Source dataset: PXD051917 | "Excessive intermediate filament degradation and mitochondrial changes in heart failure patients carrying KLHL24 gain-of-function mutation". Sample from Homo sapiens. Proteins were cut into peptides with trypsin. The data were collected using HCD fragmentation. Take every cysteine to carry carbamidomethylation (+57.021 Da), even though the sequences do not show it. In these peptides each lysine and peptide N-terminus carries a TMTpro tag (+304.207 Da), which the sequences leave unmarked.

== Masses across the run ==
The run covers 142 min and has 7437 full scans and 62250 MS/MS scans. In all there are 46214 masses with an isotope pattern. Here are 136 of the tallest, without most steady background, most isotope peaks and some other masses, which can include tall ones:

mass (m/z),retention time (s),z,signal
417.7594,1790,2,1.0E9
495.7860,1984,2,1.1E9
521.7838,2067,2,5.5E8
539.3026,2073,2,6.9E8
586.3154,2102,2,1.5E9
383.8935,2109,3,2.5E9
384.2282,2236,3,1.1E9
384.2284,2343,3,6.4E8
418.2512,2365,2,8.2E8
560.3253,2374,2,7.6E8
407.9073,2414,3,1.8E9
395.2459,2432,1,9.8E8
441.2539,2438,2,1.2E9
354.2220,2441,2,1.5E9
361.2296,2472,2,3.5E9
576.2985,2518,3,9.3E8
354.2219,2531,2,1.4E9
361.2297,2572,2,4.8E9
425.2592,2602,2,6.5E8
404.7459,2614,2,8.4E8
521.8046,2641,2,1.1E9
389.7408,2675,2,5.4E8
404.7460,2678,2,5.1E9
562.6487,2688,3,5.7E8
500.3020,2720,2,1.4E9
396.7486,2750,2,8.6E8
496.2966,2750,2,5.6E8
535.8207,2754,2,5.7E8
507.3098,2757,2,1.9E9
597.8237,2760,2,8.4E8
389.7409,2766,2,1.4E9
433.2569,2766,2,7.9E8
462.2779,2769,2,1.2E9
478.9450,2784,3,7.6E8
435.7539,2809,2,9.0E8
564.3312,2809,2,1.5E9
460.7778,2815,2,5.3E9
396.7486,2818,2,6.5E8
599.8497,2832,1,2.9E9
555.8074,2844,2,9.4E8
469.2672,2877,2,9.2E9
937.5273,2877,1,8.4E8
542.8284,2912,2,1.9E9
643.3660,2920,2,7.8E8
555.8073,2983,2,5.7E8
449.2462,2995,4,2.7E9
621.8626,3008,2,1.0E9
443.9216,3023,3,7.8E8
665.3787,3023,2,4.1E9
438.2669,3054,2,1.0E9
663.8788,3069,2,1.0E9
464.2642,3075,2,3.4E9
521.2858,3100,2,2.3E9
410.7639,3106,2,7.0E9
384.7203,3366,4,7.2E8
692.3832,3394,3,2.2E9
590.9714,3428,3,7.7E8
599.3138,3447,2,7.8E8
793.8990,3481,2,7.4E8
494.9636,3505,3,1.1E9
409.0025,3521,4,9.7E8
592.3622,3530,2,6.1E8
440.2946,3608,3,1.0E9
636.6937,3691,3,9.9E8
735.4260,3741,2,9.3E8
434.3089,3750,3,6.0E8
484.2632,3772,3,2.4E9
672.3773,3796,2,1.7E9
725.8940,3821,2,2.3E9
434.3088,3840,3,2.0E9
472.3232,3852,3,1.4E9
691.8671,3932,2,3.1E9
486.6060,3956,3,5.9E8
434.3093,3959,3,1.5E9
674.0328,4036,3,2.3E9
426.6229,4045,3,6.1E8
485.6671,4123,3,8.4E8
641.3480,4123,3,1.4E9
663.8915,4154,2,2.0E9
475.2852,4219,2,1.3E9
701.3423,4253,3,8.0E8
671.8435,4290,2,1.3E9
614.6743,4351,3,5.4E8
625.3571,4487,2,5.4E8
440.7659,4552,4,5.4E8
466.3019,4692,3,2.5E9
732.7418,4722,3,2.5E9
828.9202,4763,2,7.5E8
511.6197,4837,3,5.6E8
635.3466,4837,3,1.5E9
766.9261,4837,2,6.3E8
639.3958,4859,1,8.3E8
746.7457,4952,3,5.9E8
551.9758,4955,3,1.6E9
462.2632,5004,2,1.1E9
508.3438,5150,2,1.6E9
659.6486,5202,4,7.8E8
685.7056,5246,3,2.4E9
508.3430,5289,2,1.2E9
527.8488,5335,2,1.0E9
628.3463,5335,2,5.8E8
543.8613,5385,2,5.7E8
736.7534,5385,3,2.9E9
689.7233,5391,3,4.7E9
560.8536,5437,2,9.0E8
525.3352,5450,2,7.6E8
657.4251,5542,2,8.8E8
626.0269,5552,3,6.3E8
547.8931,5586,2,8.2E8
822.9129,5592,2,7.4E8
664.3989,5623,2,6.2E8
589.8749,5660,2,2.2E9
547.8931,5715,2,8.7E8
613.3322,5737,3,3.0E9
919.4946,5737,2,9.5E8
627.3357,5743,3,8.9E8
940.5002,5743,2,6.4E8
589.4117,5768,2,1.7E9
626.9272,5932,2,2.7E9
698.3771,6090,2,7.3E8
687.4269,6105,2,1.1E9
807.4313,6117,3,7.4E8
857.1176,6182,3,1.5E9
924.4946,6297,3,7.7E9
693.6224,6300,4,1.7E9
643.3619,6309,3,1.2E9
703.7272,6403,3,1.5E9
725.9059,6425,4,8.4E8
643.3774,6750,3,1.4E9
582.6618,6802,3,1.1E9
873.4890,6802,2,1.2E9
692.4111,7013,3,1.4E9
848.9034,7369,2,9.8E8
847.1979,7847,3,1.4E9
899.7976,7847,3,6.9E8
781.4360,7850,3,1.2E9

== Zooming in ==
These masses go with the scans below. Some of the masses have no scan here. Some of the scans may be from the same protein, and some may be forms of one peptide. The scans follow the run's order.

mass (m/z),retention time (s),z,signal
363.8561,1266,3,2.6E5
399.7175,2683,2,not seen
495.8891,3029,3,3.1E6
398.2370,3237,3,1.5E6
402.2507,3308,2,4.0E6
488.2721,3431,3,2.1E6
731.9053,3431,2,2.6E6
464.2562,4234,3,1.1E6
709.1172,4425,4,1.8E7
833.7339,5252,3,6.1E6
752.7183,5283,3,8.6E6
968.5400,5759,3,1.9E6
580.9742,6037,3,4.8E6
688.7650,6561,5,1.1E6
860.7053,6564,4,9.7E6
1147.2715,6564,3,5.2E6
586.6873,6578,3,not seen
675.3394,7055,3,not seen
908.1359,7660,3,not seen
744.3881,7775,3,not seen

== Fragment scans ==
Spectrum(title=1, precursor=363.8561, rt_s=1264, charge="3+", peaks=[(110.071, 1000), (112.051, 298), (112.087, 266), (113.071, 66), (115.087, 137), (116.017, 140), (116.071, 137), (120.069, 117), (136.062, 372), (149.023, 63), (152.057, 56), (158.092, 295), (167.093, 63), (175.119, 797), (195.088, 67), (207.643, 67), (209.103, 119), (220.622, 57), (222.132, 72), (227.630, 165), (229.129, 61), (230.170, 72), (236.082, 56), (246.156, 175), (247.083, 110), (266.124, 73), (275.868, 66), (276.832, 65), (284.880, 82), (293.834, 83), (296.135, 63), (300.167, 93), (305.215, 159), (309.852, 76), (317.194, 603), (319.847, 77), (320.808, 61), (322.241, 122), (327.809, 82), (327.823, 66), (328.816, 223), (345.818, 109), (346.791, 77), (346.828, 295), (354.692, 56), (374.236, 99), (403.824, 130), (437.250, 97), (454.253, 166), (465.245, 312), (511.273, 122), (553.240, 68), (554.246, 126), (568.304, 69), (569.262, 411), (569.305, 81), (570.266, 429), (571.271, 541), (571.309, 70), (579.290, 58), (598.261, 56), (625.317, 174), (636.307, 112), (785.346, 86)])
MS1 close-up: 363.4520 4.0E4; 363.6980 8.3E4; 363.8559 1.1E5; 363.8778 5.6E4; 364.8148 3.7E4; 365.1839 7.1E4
Matched peaks: 110.071 imm. H; 112.087 imm. R-NH3; 158.092 y1-NH3; 167.093 GH-CO internal; 175.119 y1; 195.088 GH internal; 209.103 HA internal; 227.630 y4^2; 229.129 y2-NH3; 246.156 y2; 266.124 GHA internal; 300.167 y3-NH3; 305.215 intact tag; 317.194 y3; 437.250 a1; 454.253 y4; 465.245 b1; 511.273 y5; 579.290 b2; 625.317 y6; 636.307 b3
Match: CNGHAAR (confidence 99%)

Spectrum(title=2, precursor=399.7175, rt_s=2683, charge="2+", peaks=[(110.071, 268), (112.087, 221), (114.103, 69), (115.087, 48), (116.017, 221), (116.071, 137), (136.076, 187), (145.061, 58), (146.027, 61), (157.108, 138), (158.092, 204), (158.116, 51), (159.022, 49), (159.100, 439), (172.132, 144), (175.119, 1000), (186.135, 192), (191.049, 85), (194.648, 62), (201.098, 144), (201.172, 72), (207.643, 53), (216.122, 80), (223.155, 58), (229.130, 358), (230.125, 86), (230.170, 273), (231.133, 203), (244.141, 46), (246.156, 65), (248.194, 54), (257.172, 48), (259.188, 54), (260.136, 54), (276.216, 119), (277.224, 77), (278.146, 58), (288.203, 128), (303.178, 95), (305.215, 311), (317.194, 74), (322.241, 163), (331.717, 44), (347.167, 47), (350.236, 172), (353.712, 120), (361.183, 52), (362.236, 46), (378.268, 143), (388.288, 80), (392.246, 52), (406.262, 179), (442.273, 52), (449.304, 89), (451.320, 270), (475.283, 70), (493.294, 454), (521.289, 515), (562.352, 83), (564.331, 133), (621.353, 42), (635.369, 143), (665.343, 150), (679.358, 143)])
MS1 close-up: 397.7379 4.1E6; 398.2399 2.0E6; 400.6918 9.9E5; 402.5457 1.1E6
Matched peaks: -
Match: none found

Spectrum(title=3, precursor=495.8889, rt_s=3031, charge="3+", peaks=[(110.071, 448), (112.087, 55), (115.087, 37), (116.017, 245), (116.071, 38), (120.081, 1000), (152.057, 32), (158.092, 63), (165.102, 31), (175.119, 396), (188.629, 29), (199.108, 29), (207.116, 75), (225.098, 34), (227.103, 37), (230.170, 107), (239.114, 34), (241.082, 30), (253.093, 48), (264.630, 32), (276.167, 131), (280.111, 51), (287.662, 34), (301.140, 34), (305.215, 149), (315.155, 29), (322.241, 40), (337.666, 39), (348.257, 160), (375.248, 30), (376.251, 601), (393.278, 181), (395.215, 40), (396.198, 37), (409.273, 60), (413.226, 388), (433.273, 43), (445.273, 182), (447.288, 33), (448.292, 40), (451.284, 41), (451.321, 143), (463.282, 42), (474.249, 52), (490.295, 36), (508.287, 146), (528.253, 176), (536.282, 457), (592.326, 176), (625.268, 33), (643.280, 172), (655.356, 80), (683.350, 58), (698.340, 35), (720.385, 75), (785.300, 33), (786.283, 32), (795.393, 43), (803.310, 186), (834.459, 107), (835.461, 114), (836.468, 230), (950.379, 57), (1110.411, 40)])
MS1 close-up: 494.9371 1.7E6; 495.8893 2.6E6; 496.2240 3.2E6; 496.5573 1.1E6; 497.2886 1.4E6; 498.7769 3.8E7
Matched peaks: 110.071 imm. H; 112.087 imm. R-NH3; 120.081 imm. F; 158.092 y1-NH3; 175.119 y1; 207.116 y3^2; 225.098 DH-CO internal; 239.114 HT internal; 253.093 DH internal; 264.630 y4^2; 276.167 y2; 305.215 intact tag; 348.257 a1; 376.251 b1; 395.215 y3-H2O; 396.198 y3-NH3; 413.226 y3; 508.287 a2; 528.253 y4; 536.282 b2; 625.268 y5-H2O; 643.280 y5; 655.356 a3; 683.350 b3; 785.300 y6-H2O; 786.283 y6-NH3; 803.310 y6; 950.379 y7; 1110.411 y8
Match: ACFCDDHTR (confidence 99%)

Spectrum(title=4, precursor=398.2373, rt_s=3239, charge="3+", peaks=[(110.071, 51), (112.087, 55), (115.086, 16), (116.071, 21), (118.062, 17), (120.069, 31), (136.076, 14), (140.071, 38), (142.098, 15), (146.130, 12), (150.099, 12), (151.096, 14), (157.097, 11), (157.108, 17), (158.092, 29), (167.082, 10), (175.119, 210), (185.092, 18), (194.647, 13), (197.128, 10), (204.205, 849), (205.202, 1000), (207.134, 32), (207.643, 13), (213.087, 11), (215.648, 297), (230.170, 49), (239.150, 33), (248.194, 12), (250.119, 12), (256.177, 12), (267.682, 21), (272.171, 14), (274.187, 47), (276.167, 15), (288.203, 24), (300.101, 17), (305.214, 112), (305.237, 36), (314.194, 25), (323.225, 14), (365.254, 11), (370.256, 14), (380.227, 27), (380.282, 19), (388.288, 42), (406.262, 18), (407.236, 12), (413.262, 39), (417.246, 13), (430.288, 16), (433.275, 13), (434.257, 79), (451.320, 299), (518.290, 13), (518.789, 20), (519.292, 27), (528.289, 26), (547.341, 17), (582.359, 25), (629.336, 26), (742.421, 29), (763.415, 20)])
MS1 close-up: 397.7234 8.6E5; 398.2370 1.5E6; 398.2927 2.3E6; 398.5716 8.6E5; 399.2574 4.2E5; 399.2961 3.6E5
Matched peaks: 112.087 imm. R-NH3; 157.108 y1-H2O; 158.092 y1-NH3; 175.119 y1; 207.134 y3-NH3^2; 215.648 y3^2; 305.214 intact tag; 314.194 y2-NH3; 380.227 y6^2; 406.262 a1; 413.262 y3-NH3; 430.288 y3; 434.257 b1; 528.289 y4-NH3; 547.341 b2; 629.336 y5-NH3; 742.421 y6-NH3; 763.415 b4
Match: ELTDVRR (confidence 95%)

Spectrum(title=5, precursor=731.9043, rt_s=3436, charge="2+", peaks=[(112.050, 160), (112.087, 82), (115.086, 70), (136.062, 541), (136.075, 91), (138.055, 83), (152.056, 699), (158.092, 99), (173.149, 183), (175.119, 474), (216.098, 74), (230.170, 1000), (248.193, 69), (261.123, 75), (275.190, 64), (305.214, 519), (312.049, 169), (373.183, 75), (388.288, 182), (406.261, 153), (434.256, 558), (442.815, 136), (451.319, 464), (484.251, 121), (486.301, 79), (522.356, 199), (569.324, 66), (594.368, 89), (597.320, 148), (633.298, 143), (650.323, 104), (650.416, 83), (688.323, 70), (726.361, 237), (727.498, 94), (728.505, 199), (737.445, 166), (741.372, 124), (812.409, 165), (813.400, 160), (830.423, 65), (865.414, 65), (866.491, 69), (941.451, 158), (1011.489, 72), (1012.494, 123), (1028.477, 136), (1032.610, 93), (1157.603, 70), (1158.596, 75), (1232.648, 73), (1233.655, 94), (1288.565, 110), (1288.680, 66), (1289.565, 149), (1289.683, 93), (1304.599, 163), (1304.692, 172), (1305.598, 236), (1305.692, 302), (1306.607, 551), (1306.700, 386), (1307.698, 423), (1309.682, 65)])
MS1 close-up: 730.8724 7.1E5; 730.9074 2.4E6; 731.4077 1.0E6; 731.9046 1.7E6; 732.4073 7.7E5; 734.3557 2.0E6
Matched peaks: 136.075 imm. Y; 305.214 intact tag; 406.261 a1; 434.256 b1; 451.319 y1; 522.356 y2; 569.324 a2; 597.320 b2; 650.416 y3; 726.361 b3; 737.445 y4; 813.400 b4; 866.491 y5; 941.451 b5; 1012.494 b6
Match: EYESQAK (confidence 99%)

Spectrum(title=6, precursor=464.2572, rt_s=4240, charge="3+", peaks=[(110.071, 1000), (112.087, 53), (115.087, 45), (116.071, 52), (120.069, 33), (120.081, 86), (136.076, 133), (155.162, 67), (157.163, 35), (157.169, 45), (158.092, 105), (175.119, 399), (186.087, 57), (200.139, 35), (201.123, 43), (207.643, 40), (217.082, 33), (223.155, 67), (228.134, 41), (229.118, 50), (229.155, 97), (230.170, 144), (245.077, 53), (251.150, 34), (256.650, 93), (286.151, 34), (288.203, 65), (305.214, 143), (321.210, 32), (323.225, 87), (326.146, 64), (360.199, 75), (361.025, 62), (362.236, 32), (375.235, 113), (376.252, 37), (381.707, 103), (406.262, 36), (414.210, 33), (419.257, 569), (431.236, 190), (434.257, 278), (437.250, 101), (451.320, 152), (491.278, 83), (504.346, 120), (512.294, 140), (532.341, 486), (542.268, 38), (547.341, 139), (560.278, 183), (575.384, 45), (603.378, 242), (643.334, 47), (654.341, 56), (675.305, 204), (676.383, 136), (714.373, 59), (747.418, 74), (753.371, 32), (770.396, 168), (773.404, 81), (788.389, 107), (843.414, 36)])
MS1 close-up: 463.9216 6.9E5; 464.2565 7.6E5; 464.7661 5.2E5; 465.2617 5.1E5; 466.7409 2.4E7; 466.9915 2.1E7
Matched peaks: 112.087 imm. R-NH3; 158.092 y1-NH3; 175.119 y1; 286.151 y2-NH3; 305.214 intact tag; 360.199 y3; 414.210 y4-NH3; 419.257 b1; 431.236 y4; 504.346 a2; 532.341 b2; 542.268 y5-H2O; 560.278 y5; 575.384 a3; 603.378 b3; 675.305 y6; 788.389 y7
Match: NLALDEAGQR (confidence 99%)

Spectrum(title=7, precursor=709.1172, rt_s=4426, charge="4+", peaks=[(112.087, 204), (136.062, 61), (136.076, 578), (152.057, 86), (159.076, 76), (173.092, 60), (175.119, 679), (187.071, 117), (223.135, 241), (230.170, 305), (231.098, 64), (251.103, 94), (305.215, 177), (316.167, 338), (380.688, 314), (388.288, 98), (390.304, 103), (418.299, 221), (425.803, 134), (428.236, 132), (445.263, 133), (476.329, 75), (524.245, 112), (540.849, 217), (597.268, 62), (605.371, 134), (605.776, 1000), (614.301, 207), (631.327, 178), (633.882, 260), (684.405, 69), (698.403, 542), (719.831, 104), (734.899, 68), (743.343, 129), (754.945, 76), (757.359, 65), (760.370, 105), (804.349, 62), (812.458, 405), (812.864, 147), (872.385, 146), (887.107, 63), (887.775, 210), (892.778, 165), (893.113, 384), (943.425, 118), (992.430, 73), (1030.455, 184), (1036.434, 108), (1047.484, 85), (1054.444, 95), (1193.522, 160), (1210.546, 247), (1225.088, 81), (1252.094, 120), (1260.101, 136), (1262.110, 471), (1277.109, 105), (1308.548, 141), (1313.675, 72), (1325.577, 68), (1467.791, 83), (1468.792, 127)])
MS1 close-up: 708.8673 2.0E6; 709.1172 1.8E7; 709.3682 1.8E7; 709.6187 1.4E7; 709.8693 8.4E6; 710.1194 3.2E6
Matched peaks: 112.087 imm. R-NH3; 136.076 imm. Y; 159.076 SA internal; 175.119 y1; 187.071 EG internal; 223.135 y3^2; 231.098 TE internal; 251.103 YS internal; 305.215 intact tag; 316.167 y5^2; 380.688 y6^2; 390.304 a1; 418.299 b1; 425.803 b2^2; 428.236 y3-NH3; 445.263 y3; 476.329 b3^2; 524.245 y9^2; 540.849 b4^2; 597.268 y10-NH3^2; 605.371 b5^2; 605.776 y10^2; 614.301 y5-NH3; 631.327 y5; 633.882 b6^2; 698.403 b7^2; 719.831 y12^2; 743.343 y6-NH3; 754.945 b8^2; 760.370 y6; 804.349 y14-NH3^2; 812.458 b9^2; 812.864 y14^2; 872.385 y7-NH3; 943.425 y8-NH3; 992.430 y17^2; 1030.455 y9-NH3; 1047.484 y9; 1193.522 y10-NH3; 1210.546 y10; 1308.548 y11-NH3; 1325.577 y11
Match: LKTEEGEIDYSAEEGENRR (confidence 99%)

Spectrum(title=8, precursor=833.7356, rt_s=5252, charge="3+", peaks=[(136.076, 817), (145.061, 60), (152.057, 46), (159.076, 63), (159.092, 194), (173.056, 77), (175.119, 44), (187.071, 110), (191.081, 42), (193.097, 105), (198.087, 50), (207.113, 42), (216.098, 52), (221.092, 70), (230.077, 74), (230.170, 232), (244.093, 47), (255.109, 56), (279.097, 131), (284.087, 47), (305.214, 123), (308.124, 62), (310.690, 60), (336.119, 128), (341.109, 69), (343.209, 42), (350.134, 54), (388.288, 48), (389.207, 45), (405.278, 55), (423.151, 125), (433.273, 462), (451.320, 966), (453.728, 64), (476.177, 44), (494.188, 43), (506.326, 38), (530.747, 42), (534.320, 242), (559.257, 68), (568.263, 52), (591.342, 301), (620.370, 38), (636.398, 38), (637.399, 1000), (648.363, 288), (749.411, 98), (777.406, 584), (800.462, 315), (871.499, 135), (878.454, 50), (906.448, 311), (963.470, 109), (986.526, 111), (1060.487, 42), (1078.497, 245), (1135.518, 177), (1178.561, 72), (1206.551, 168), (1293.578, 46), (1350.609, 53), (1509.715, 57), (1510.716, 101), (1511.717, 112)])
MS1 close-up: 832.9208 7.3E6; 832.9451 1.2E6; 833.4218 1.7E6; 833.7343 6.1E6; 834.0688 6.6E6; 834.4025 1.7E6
Matched peaks: 136.076 imm. Y; 145.061 SG internal; 159.076 TG internal; 159.092 imm. W; 173.056 GD internal; 187.071 GE internal; 193.097 GY-CO internal; 198.087 TGG-H2O internal; 216.098 TGG internal; 221.092 GY internal; 230.077 GDG internal; 244.093 GGE internal; 279.097 YD internal; 305.214 intact tag; 308.124 SGY internal; 310.690 y2-NH3^2; 336.119 GYD internal; 350.134 YDA internal; 405.278 a1; 423.151 SGYD internal; 433.273 b1; 451.320 y1; 506.326 a2; 534.320 b2; 591.342 b3; 620.370 y2-NH3; 637.399 y2; 648.363 b4; 749.411 a5; 777.406 b5; 800.462 y3; 871.499 y4; 878.454 a6; 906.448 b6; 963.470 b7; 986.526 y5; 1060.487 b8-H2O; 1078.497 b8; 1135.518 b9; 1178.561 a10; 1206.551 b10; 1293.578 b11; 1350.609 b12
Match: QTGGEEGDGASGYDAYWK (confidence 99%)

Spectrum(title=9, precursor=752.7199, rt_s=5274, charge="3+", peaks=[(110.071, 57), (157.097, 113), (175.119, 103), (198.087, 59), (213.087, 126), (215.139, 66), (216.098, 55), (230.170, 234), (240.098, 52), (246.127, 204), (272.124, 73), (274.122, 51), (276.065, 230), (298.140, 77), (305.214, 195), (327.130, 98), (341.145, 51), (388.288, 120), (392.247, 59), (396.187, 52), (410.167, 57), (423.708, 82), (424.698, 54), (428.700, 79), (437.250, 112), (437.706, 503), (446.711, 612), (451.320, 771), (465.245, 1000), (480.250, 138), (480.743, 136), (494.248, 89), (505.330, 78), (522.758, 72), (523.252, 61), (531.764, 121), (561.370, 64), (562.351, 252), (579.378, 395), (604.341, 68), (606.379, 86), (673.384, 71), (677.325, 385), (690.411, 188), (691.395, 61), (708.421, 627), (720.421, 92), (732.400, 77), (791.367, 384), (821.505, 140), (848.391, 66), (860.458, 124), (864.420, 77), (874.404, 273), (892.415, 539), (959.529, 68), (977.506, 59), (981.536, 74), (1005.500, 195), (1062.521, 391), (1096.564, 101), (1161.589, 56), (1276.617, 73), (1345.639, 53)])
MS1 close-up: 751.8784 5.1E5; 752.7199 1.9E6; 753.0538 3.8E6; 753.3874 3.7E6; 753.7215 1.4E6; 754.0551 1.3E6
Matched peaks: 175.119 y1; 305.214 intact tag; 392.247 b1; 505.330 b2; 604.341 y5; 606.379 b3; 720.421 b4; 732.400 y6; 860.458 y7; 959.529 y8
Match: SLTNSETEMVQQTQSLR (confidence 90%)

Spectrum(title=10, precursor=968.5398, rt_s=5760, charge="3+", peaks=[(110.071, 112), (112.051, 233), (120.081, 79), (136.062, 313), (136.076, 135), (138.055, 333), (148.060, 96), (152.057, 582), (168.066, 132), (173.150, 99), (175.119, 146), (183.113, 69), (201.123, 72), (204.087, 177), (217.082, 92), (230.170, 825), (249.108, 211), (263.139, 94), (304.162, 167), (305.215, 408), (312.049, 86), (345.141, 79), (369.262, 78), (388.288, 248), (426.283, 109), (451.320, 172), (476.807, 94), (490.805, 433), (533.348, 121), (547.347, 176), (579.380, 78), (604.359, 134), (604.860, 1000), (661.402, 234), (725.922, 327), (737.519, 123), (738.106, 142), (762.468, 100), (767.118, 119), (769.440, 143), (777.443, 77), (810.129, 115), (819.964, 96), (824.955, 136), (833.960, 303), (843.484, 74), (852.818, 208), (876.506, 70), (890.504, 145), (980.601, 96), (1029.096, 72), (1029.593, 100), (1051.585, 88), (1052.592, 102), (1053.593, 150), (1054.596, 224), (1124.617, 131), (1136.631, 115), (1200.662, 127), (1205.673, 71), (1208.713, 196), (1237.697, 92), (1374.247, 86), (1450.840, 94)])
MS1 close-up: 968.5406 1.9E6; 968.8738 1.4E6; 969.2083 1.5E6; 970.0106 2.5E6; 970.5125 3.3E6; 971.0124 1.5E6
Matched peaks: 148.060 y1; 249.108 y2; 305.215 intact tag; 345.141 SEQ internal; 369.262 b1^2; 426.283 b2^2; 490.805 b3^2; 547.347 b4^2; 604.860 b5^2; 661.402 b6^2; 725.922 b7^2; 737.519 b1; 762.468 SELK internal; 769.440 b8^2; 777.443 KSEQ internal; 824.955 b9-H2O^2; 833.960 b9^2; 890.504 b10^2; 980.601 b3; 1124.617 y7; 1208.713 b5; 1237.697 y8; 1450.840 b7
Match: KNEIDLESELKSEQVTE (confidence 99%)

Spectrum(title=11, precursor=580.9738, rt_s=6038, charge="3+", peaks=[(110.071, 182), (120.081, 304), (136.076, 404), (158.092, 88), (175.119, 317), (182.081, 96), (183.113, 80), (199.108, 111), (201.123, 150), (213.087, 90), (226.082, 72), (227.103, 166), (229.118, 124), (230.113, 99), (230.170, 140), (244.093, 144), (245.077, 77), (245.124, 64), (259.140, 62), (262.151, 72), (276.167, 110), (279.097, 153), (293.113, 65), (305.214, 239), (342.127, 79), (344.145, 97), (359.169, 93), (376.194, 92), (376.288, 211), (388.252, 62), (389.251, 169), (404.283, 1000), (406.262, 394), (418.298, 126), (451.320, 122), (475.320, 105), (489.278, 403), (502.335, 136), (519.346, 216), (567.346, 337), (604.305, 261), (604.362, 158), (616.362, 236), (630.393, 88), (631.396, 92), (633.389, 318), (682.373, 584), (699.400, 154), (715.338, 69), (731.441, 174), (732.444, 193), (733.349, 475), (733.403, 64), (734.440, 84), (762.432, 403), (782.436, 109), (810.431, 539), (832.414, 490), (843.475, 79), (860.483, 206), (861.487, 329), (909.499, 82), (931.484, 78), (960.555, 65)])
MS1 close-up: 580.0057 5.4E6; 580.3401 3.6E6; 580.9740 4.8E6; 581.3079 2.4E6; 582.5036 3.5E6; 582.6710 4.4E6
Matched peaks: 136.076 imm. Y; 158.092 y1-NH3; 175.119 y1; 201.123 VE-CO internal; 229.118 VE internal; 244.093 DQ internal; 245.077 ED internal; 245.124 y2-NH3; 262.151 y2; 279.097 YD internal; 305.214 intact tag; 344.145 VED internal; 359.169 y3-NH3; 376.194 y3; 376.288 a1; 404.283 b1; 489.278 y4; 567.346 b2; 604.305 y5; 682.373 b3; 715.338 y6-H2O; 733.349 y6; 782.436 a4; 810.431 b4; 832.414 y7; 909.499 b5; 931.484 y8
Match: VYDQVVEDLNSR (confidence 99%)

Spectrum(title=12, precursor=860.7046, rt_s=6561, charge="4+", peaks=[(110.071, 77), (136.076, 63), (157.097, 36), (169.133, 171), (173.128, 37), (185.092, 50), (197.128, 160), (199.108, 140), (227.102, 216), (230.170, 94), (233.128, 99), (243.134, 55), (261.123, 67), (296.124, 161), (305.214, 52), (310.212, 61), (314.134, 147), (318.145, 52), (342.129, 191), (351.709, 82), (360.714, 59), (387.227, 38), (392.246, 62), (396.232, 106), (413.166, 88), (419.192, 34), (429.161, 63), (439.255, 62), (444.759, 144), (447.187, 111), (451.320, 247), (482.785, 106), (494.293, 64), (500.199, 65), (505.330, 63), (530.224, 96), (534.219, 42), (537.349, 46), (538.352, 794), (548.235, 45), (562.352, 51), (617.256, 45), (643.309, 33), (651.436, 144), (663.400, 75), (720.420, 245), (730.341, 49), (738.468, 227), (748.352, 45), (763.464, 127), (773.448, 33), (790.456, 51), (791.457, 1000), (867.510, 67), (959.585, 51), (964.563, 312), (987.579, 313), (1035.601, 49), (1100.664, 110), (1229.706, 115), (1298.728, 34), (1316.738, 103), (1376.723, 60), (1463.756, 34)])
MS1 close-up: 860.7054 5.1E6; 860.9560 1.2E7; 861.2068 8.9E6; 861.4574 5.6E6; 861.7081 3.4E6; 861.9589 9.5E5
Matched peaks: 136.076 imm. Y; 157.097 SP-CO internal; 169.133 PV-CO internal; 185.092 SP internal; 197.128 PV internal; 199.108 PE-CO internal; 227.102 PE internal; 233.128 PY-CO internal; 243.134 IE internal; 261.123 PY internal; 296.124 ESP-H2O internal; 305.214 intact tag; 310.212 PVI internal; 314.134 ESP internal; 318.145 PYG internal; 342.129 PED internal; 392.246 b1; 413.166 PEDA internal; 429.161 SPED internal; 439.255 PVIE internal; 447.187 PYGE internal; 451.320 y1; 482.785 y6^2; 505.330 b2; 538.352 y2; 548.235 PYGET internal; 562.352 b3; 651.436 y3; 663.400 b4; 720.420 b5; 738.468 y4; 763.464 a6; 773.448 b6-H2O; 791.457 b6; 867.510 y5; 959.585 a8; 964.563 y6; 987.579 b8; 1035.601 y7; 1100.664 b9; 1229.706 b10; 1298.728 b11-H2O; 1316.738 b11; 1376.723 y10; 1463.756 y11
Match: SLGTGAPVIESPYGETISPEDAPESISK (confidence 99%)

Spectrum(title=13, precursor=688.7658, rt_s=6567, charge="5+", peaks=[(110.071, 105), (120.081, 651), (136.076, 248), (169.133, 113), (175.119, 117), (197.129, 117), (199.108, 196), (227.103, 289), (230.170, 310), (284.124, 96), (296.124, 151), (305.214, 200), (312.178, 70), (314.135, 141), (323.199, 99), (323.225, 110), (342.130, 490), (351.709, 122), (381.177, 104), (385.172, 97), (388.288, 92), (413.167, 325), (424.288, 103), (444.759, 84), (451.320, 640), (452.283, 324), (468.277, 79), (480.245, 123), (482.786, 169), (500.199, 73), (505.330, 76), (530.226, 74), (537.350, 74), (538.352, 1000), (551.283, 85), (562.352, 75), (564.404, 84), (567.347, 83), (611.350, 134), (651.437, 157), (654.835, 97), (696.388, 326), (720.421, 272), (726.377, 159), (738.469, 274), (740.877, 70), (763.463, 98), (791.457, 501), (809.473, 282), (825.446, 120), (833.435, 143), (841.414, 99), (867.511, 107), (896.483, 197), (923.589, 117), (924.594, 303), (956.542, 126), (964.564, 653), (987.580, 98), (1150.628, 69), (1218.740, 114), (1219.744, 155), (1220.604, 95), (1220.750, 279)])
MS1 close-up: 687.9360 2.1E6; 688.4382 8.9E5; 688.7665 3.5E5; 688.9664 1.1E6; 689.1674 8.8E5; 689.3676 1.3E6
The same neutral mass as scan 12, at another charge and at about the same time. Shared peaks include scan 12's b8, y1, y2, y3, y4, y5, y6 and y6^2.
Matched peaks: 136.076 imm. Y; 284.124 DAP internal; 296.124 ESP-H2O internal; 305.214 intact tag; 314.135 ESP internal; 342.130 PED internal; 385.172 APES internal; 413.167 PEDA internal; 451.320 y1; 482.786 y6^2; 505.330 b2; 538.352 y2; 562.352 b3; 651.437 y3; 720.421 b5; 738.469 y4; 763.463 a6; 791.457 b6; 867.511 y5; 964.564 y6; 987.580 b8; 1150.628 y8
Match: SLGTGAPVIESPYGETISPEDAPESISK (confidence 90%)

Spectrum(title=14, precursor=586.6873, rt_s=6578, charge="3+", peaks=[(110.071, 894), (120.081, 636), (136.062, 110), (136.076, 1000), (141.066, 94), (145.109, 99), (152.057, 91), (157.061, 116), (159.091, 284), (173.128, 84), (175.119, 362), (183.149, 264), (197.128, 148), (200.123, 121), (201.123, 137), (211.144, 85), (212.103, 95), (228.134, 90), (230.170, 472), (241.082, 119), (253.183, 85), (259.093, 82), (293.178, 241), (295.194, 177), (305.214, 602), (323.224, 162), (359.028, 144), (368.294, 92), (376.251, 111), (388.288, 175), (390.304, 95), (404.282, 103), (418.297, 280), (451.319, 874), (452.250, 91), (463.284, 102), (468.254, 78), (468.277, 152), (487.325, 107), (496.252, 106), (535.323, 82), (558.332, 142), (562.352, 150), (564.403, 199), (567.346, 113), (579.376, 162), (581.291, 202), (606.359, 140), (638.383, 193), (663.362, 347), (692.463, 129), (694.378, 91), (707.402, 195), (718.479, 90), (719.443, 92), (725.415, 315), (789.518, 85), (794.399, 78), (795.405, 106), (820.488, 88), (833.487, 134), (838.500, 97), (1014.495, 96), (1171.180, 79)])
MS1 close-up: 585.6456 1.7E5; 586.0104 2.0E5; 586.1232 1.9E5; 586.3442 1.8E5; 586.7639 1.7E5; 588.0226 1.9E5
Matched peaks: 136.076 imm. Y; 305.214 intact tag; 451.319 y1; 468.277 b1; 562.352 y2-NH3; 567.346 b2; 579.376 y2; 638.383 b3; 692.463 y3; 707.402 b4-H2O; 725.415 b4; 789.518 y4; 820.488 b5-H2O; 838.500 b5
Match: YVASLMPLQK (confidence 99%)

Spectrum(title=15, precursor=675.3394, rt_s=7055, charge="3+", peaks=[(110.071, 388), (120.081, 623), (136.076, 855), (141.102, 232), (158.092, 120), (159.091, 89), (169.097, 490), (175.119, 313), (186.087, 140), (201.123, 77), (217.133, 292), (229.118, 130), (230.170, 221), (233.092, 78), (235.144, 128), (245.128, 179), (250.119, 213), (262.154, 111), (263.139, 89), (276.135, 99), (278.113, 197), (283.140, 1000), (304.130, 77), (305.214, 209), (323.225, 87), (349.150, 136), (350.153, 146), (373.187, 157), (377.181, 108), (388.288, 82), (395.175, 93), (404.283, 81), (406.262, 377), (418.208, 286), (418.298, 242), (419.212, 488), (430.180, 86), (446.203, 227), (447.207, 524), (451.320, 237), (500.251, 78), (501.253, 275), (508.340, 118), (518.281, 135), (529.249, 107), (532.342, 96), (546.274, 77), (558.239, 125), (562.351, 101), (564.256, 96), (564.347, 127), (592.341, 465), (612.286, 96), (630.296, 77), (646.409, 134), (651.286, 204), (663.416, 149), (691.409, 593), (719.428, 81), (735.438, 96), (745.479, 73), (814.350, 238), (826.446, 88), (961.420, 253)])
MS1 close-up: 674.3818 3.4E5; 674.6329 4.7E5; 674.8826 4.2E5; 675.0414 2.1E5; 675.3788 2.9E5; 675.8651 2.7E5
Matched peaks: 120.081 imm. F; 136.076 imm. Y; 158.092 y1-NH3; 159.091 imm. W; 175.119 y1; 305.214 intact tag; 373.187 PFQ internal; 406.262 b1; 564.256 y4; 564.347 a2; 592.341 b2; 651.286 y5; 663.416 a3; 691.409 b3; 814.350 y6; 961.420 y7
Match: TWVPFQFYSTQCR (confidence 99%)

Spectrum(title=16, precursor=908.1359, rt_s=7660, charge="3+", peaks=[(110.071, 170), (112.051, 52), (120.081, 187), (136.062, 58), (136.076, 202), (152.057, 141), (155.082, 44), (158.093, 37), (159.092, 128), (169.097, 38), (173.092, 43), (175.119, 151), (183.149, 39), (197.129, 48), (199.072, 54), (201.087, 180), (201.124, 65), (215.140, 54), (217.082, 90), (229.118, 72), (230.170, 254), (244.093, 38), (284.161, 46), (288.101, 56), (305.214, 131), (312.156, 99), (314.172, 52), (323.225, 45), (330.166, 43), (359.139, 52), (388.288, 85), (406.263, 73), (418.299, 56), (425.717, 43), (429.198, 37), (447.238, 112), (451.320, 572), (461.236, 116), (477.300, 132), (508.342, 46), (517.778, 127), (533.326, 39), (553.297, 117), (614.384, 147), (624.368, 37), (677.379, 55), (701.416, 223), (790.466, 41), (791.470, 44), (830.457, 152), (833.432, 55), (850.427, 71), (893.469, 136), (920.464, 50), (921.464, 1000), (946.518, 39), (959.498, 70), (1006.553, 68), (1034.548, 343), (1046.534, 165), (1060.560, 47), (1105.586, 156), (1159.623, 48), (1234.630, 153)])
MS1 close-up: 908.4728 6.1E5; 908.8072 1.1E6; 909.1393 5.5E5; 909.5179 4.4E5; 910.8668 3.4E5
Matched peaks: 120.081 imm. F; 136.076 imm. Y; 173.092 EA-CO internal; 197.129 TL-H2O internal; 199.072 DT-H2O internal; 201.087 EA internal; 201.124 LS internal; 215.140 TL internal; 217.082 DT internal; 229.118 LD internal; 305.214 intact tag; 312.156 LDT-H2O internal; 314.172 EAI internal; 330.166 LDT internal; 406.263 b1; 429.198 AELD internal; 451.320 y1; 477.300 b2; 614.384 y2; 624.368 b3; 701.416 y3; 830.457 y4; 850.427 b5; 893.469 a6; 921.464 b6; 959.498 y5; 1006.553 a7; 1034.548 b7; 1046.534 y6; 1105.586 b8; 1159.623 y7; 1234.630 b9
Match: TAFD(-h2o)EAIAELDTLSEESYK (confidence 55%) or TAFDE(-h2o)AIAELDTLSEESYK (confidence 35%)
Localization is not certain.

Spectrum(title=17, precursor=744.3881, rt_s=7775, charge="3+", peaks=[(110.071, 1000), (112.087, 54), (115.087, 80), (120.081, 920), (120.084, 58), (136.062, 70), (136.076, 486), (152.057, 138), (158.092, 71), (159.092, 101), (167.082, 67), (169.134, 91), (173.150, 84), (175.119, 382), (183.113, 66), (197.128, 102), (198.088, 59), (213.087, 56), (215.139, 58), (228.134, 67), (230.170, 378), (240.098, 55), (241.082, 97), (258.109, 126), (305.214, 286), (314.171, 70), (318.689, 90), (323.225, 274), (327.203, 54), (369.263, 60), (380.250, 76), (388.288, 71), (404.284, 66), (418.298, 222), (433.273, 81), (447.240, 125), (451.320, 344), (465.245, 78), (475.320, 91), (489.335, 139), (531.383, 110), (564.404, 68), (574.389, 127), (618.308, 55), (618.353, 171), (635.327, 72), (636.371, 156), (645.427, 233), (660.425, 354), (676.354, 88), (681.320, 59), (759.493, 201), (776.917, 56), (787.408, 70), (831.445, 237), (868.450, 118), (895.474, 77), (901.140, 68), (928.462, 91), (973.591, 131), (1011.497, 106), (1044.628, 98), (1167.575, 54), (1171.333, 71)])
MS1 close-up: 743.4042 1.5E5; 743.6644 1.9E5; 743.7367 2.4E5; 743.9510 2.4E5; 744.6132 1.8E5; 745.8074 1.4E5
Matched peaks: -
Match: no peptide assigned

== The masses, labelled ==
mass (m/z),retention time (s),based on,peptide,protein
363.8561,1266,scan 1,CNGHAAR,NTN1
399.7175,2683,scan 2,unknown,-
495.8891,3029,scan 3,ACFCDDHTR,ZNF330
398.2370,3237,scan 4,ELTDVRR,TRIM5
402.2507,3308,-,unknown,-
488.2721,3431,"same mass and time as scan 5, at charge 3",EYESQAK,HNRNPLL
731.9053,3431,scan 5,EYESQAK,HNRNPLL
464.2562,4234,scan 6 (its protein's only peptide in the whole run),NLALDEAGQR,CYBRD1 (rests on one peptide)
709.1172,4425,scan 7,LKTEEGEIDYSAEEGENRR,HNRNPLL
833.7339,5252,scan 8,QTGGEEGDGASGYDAYWK,ZNF330
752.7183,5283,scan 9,SLTNSETEMVQQTQSLR,TRIM5
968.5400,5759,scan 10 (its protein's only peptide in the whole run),KNEIDLESELKSEQVTE,MASP1 (rests on one peptide)
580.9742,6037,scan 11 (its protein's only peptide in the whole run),VYDQVVEDLNSR,SSU72 (rests on one peptide)
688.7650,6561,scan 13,SLGTGAPVIESPYGETISPEDAPESISK,CSTF2
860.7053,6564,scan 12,SLGTGAPVIESPYGETISPEDAPESISK,CSTF2
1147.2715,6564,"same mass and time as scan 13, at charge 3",SLGTGAPVIESPYGETISPEDAPESISK,CSTF2
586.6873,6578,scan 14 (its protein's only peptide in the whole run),YVASLMPLQK,DENND6A (rests on one peptide)
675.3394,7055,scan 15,TWVPFQFYSTQCR,NTN1
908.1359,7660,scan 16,TAFD(-h2o)EAIAELDTLSEESYK (site uncertain),YWHAZ
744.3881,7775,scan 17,unknown,-

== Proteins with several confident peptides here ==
- Scans 1 and 15: 2 peptides of Netrin-1 (NTN1, O95631). These scans cover residues 170-182 and 287-293 of its 604 residues.
- Scans 3 and 8: 2 peptides of Zinc finger protein 330 (ZNF330, Q9Y3S2). These scans cover residues 191-199 and 238-255 of its 320 residues.
- Scans 4 and 9: 2 peptides of Tripartite motif-containing protein 5 (TRIM5, Q9C035). These scans cover residues 213-229 and 290-296 of its 493 residues.
- Scans 5 and 7: 2 peptides of Heterogeneous nuclear ribonucleoprotein L-like (HNRNPLL, Q8WVV9). These scans cover residues 17-23 and 25-43 of its 542 residues.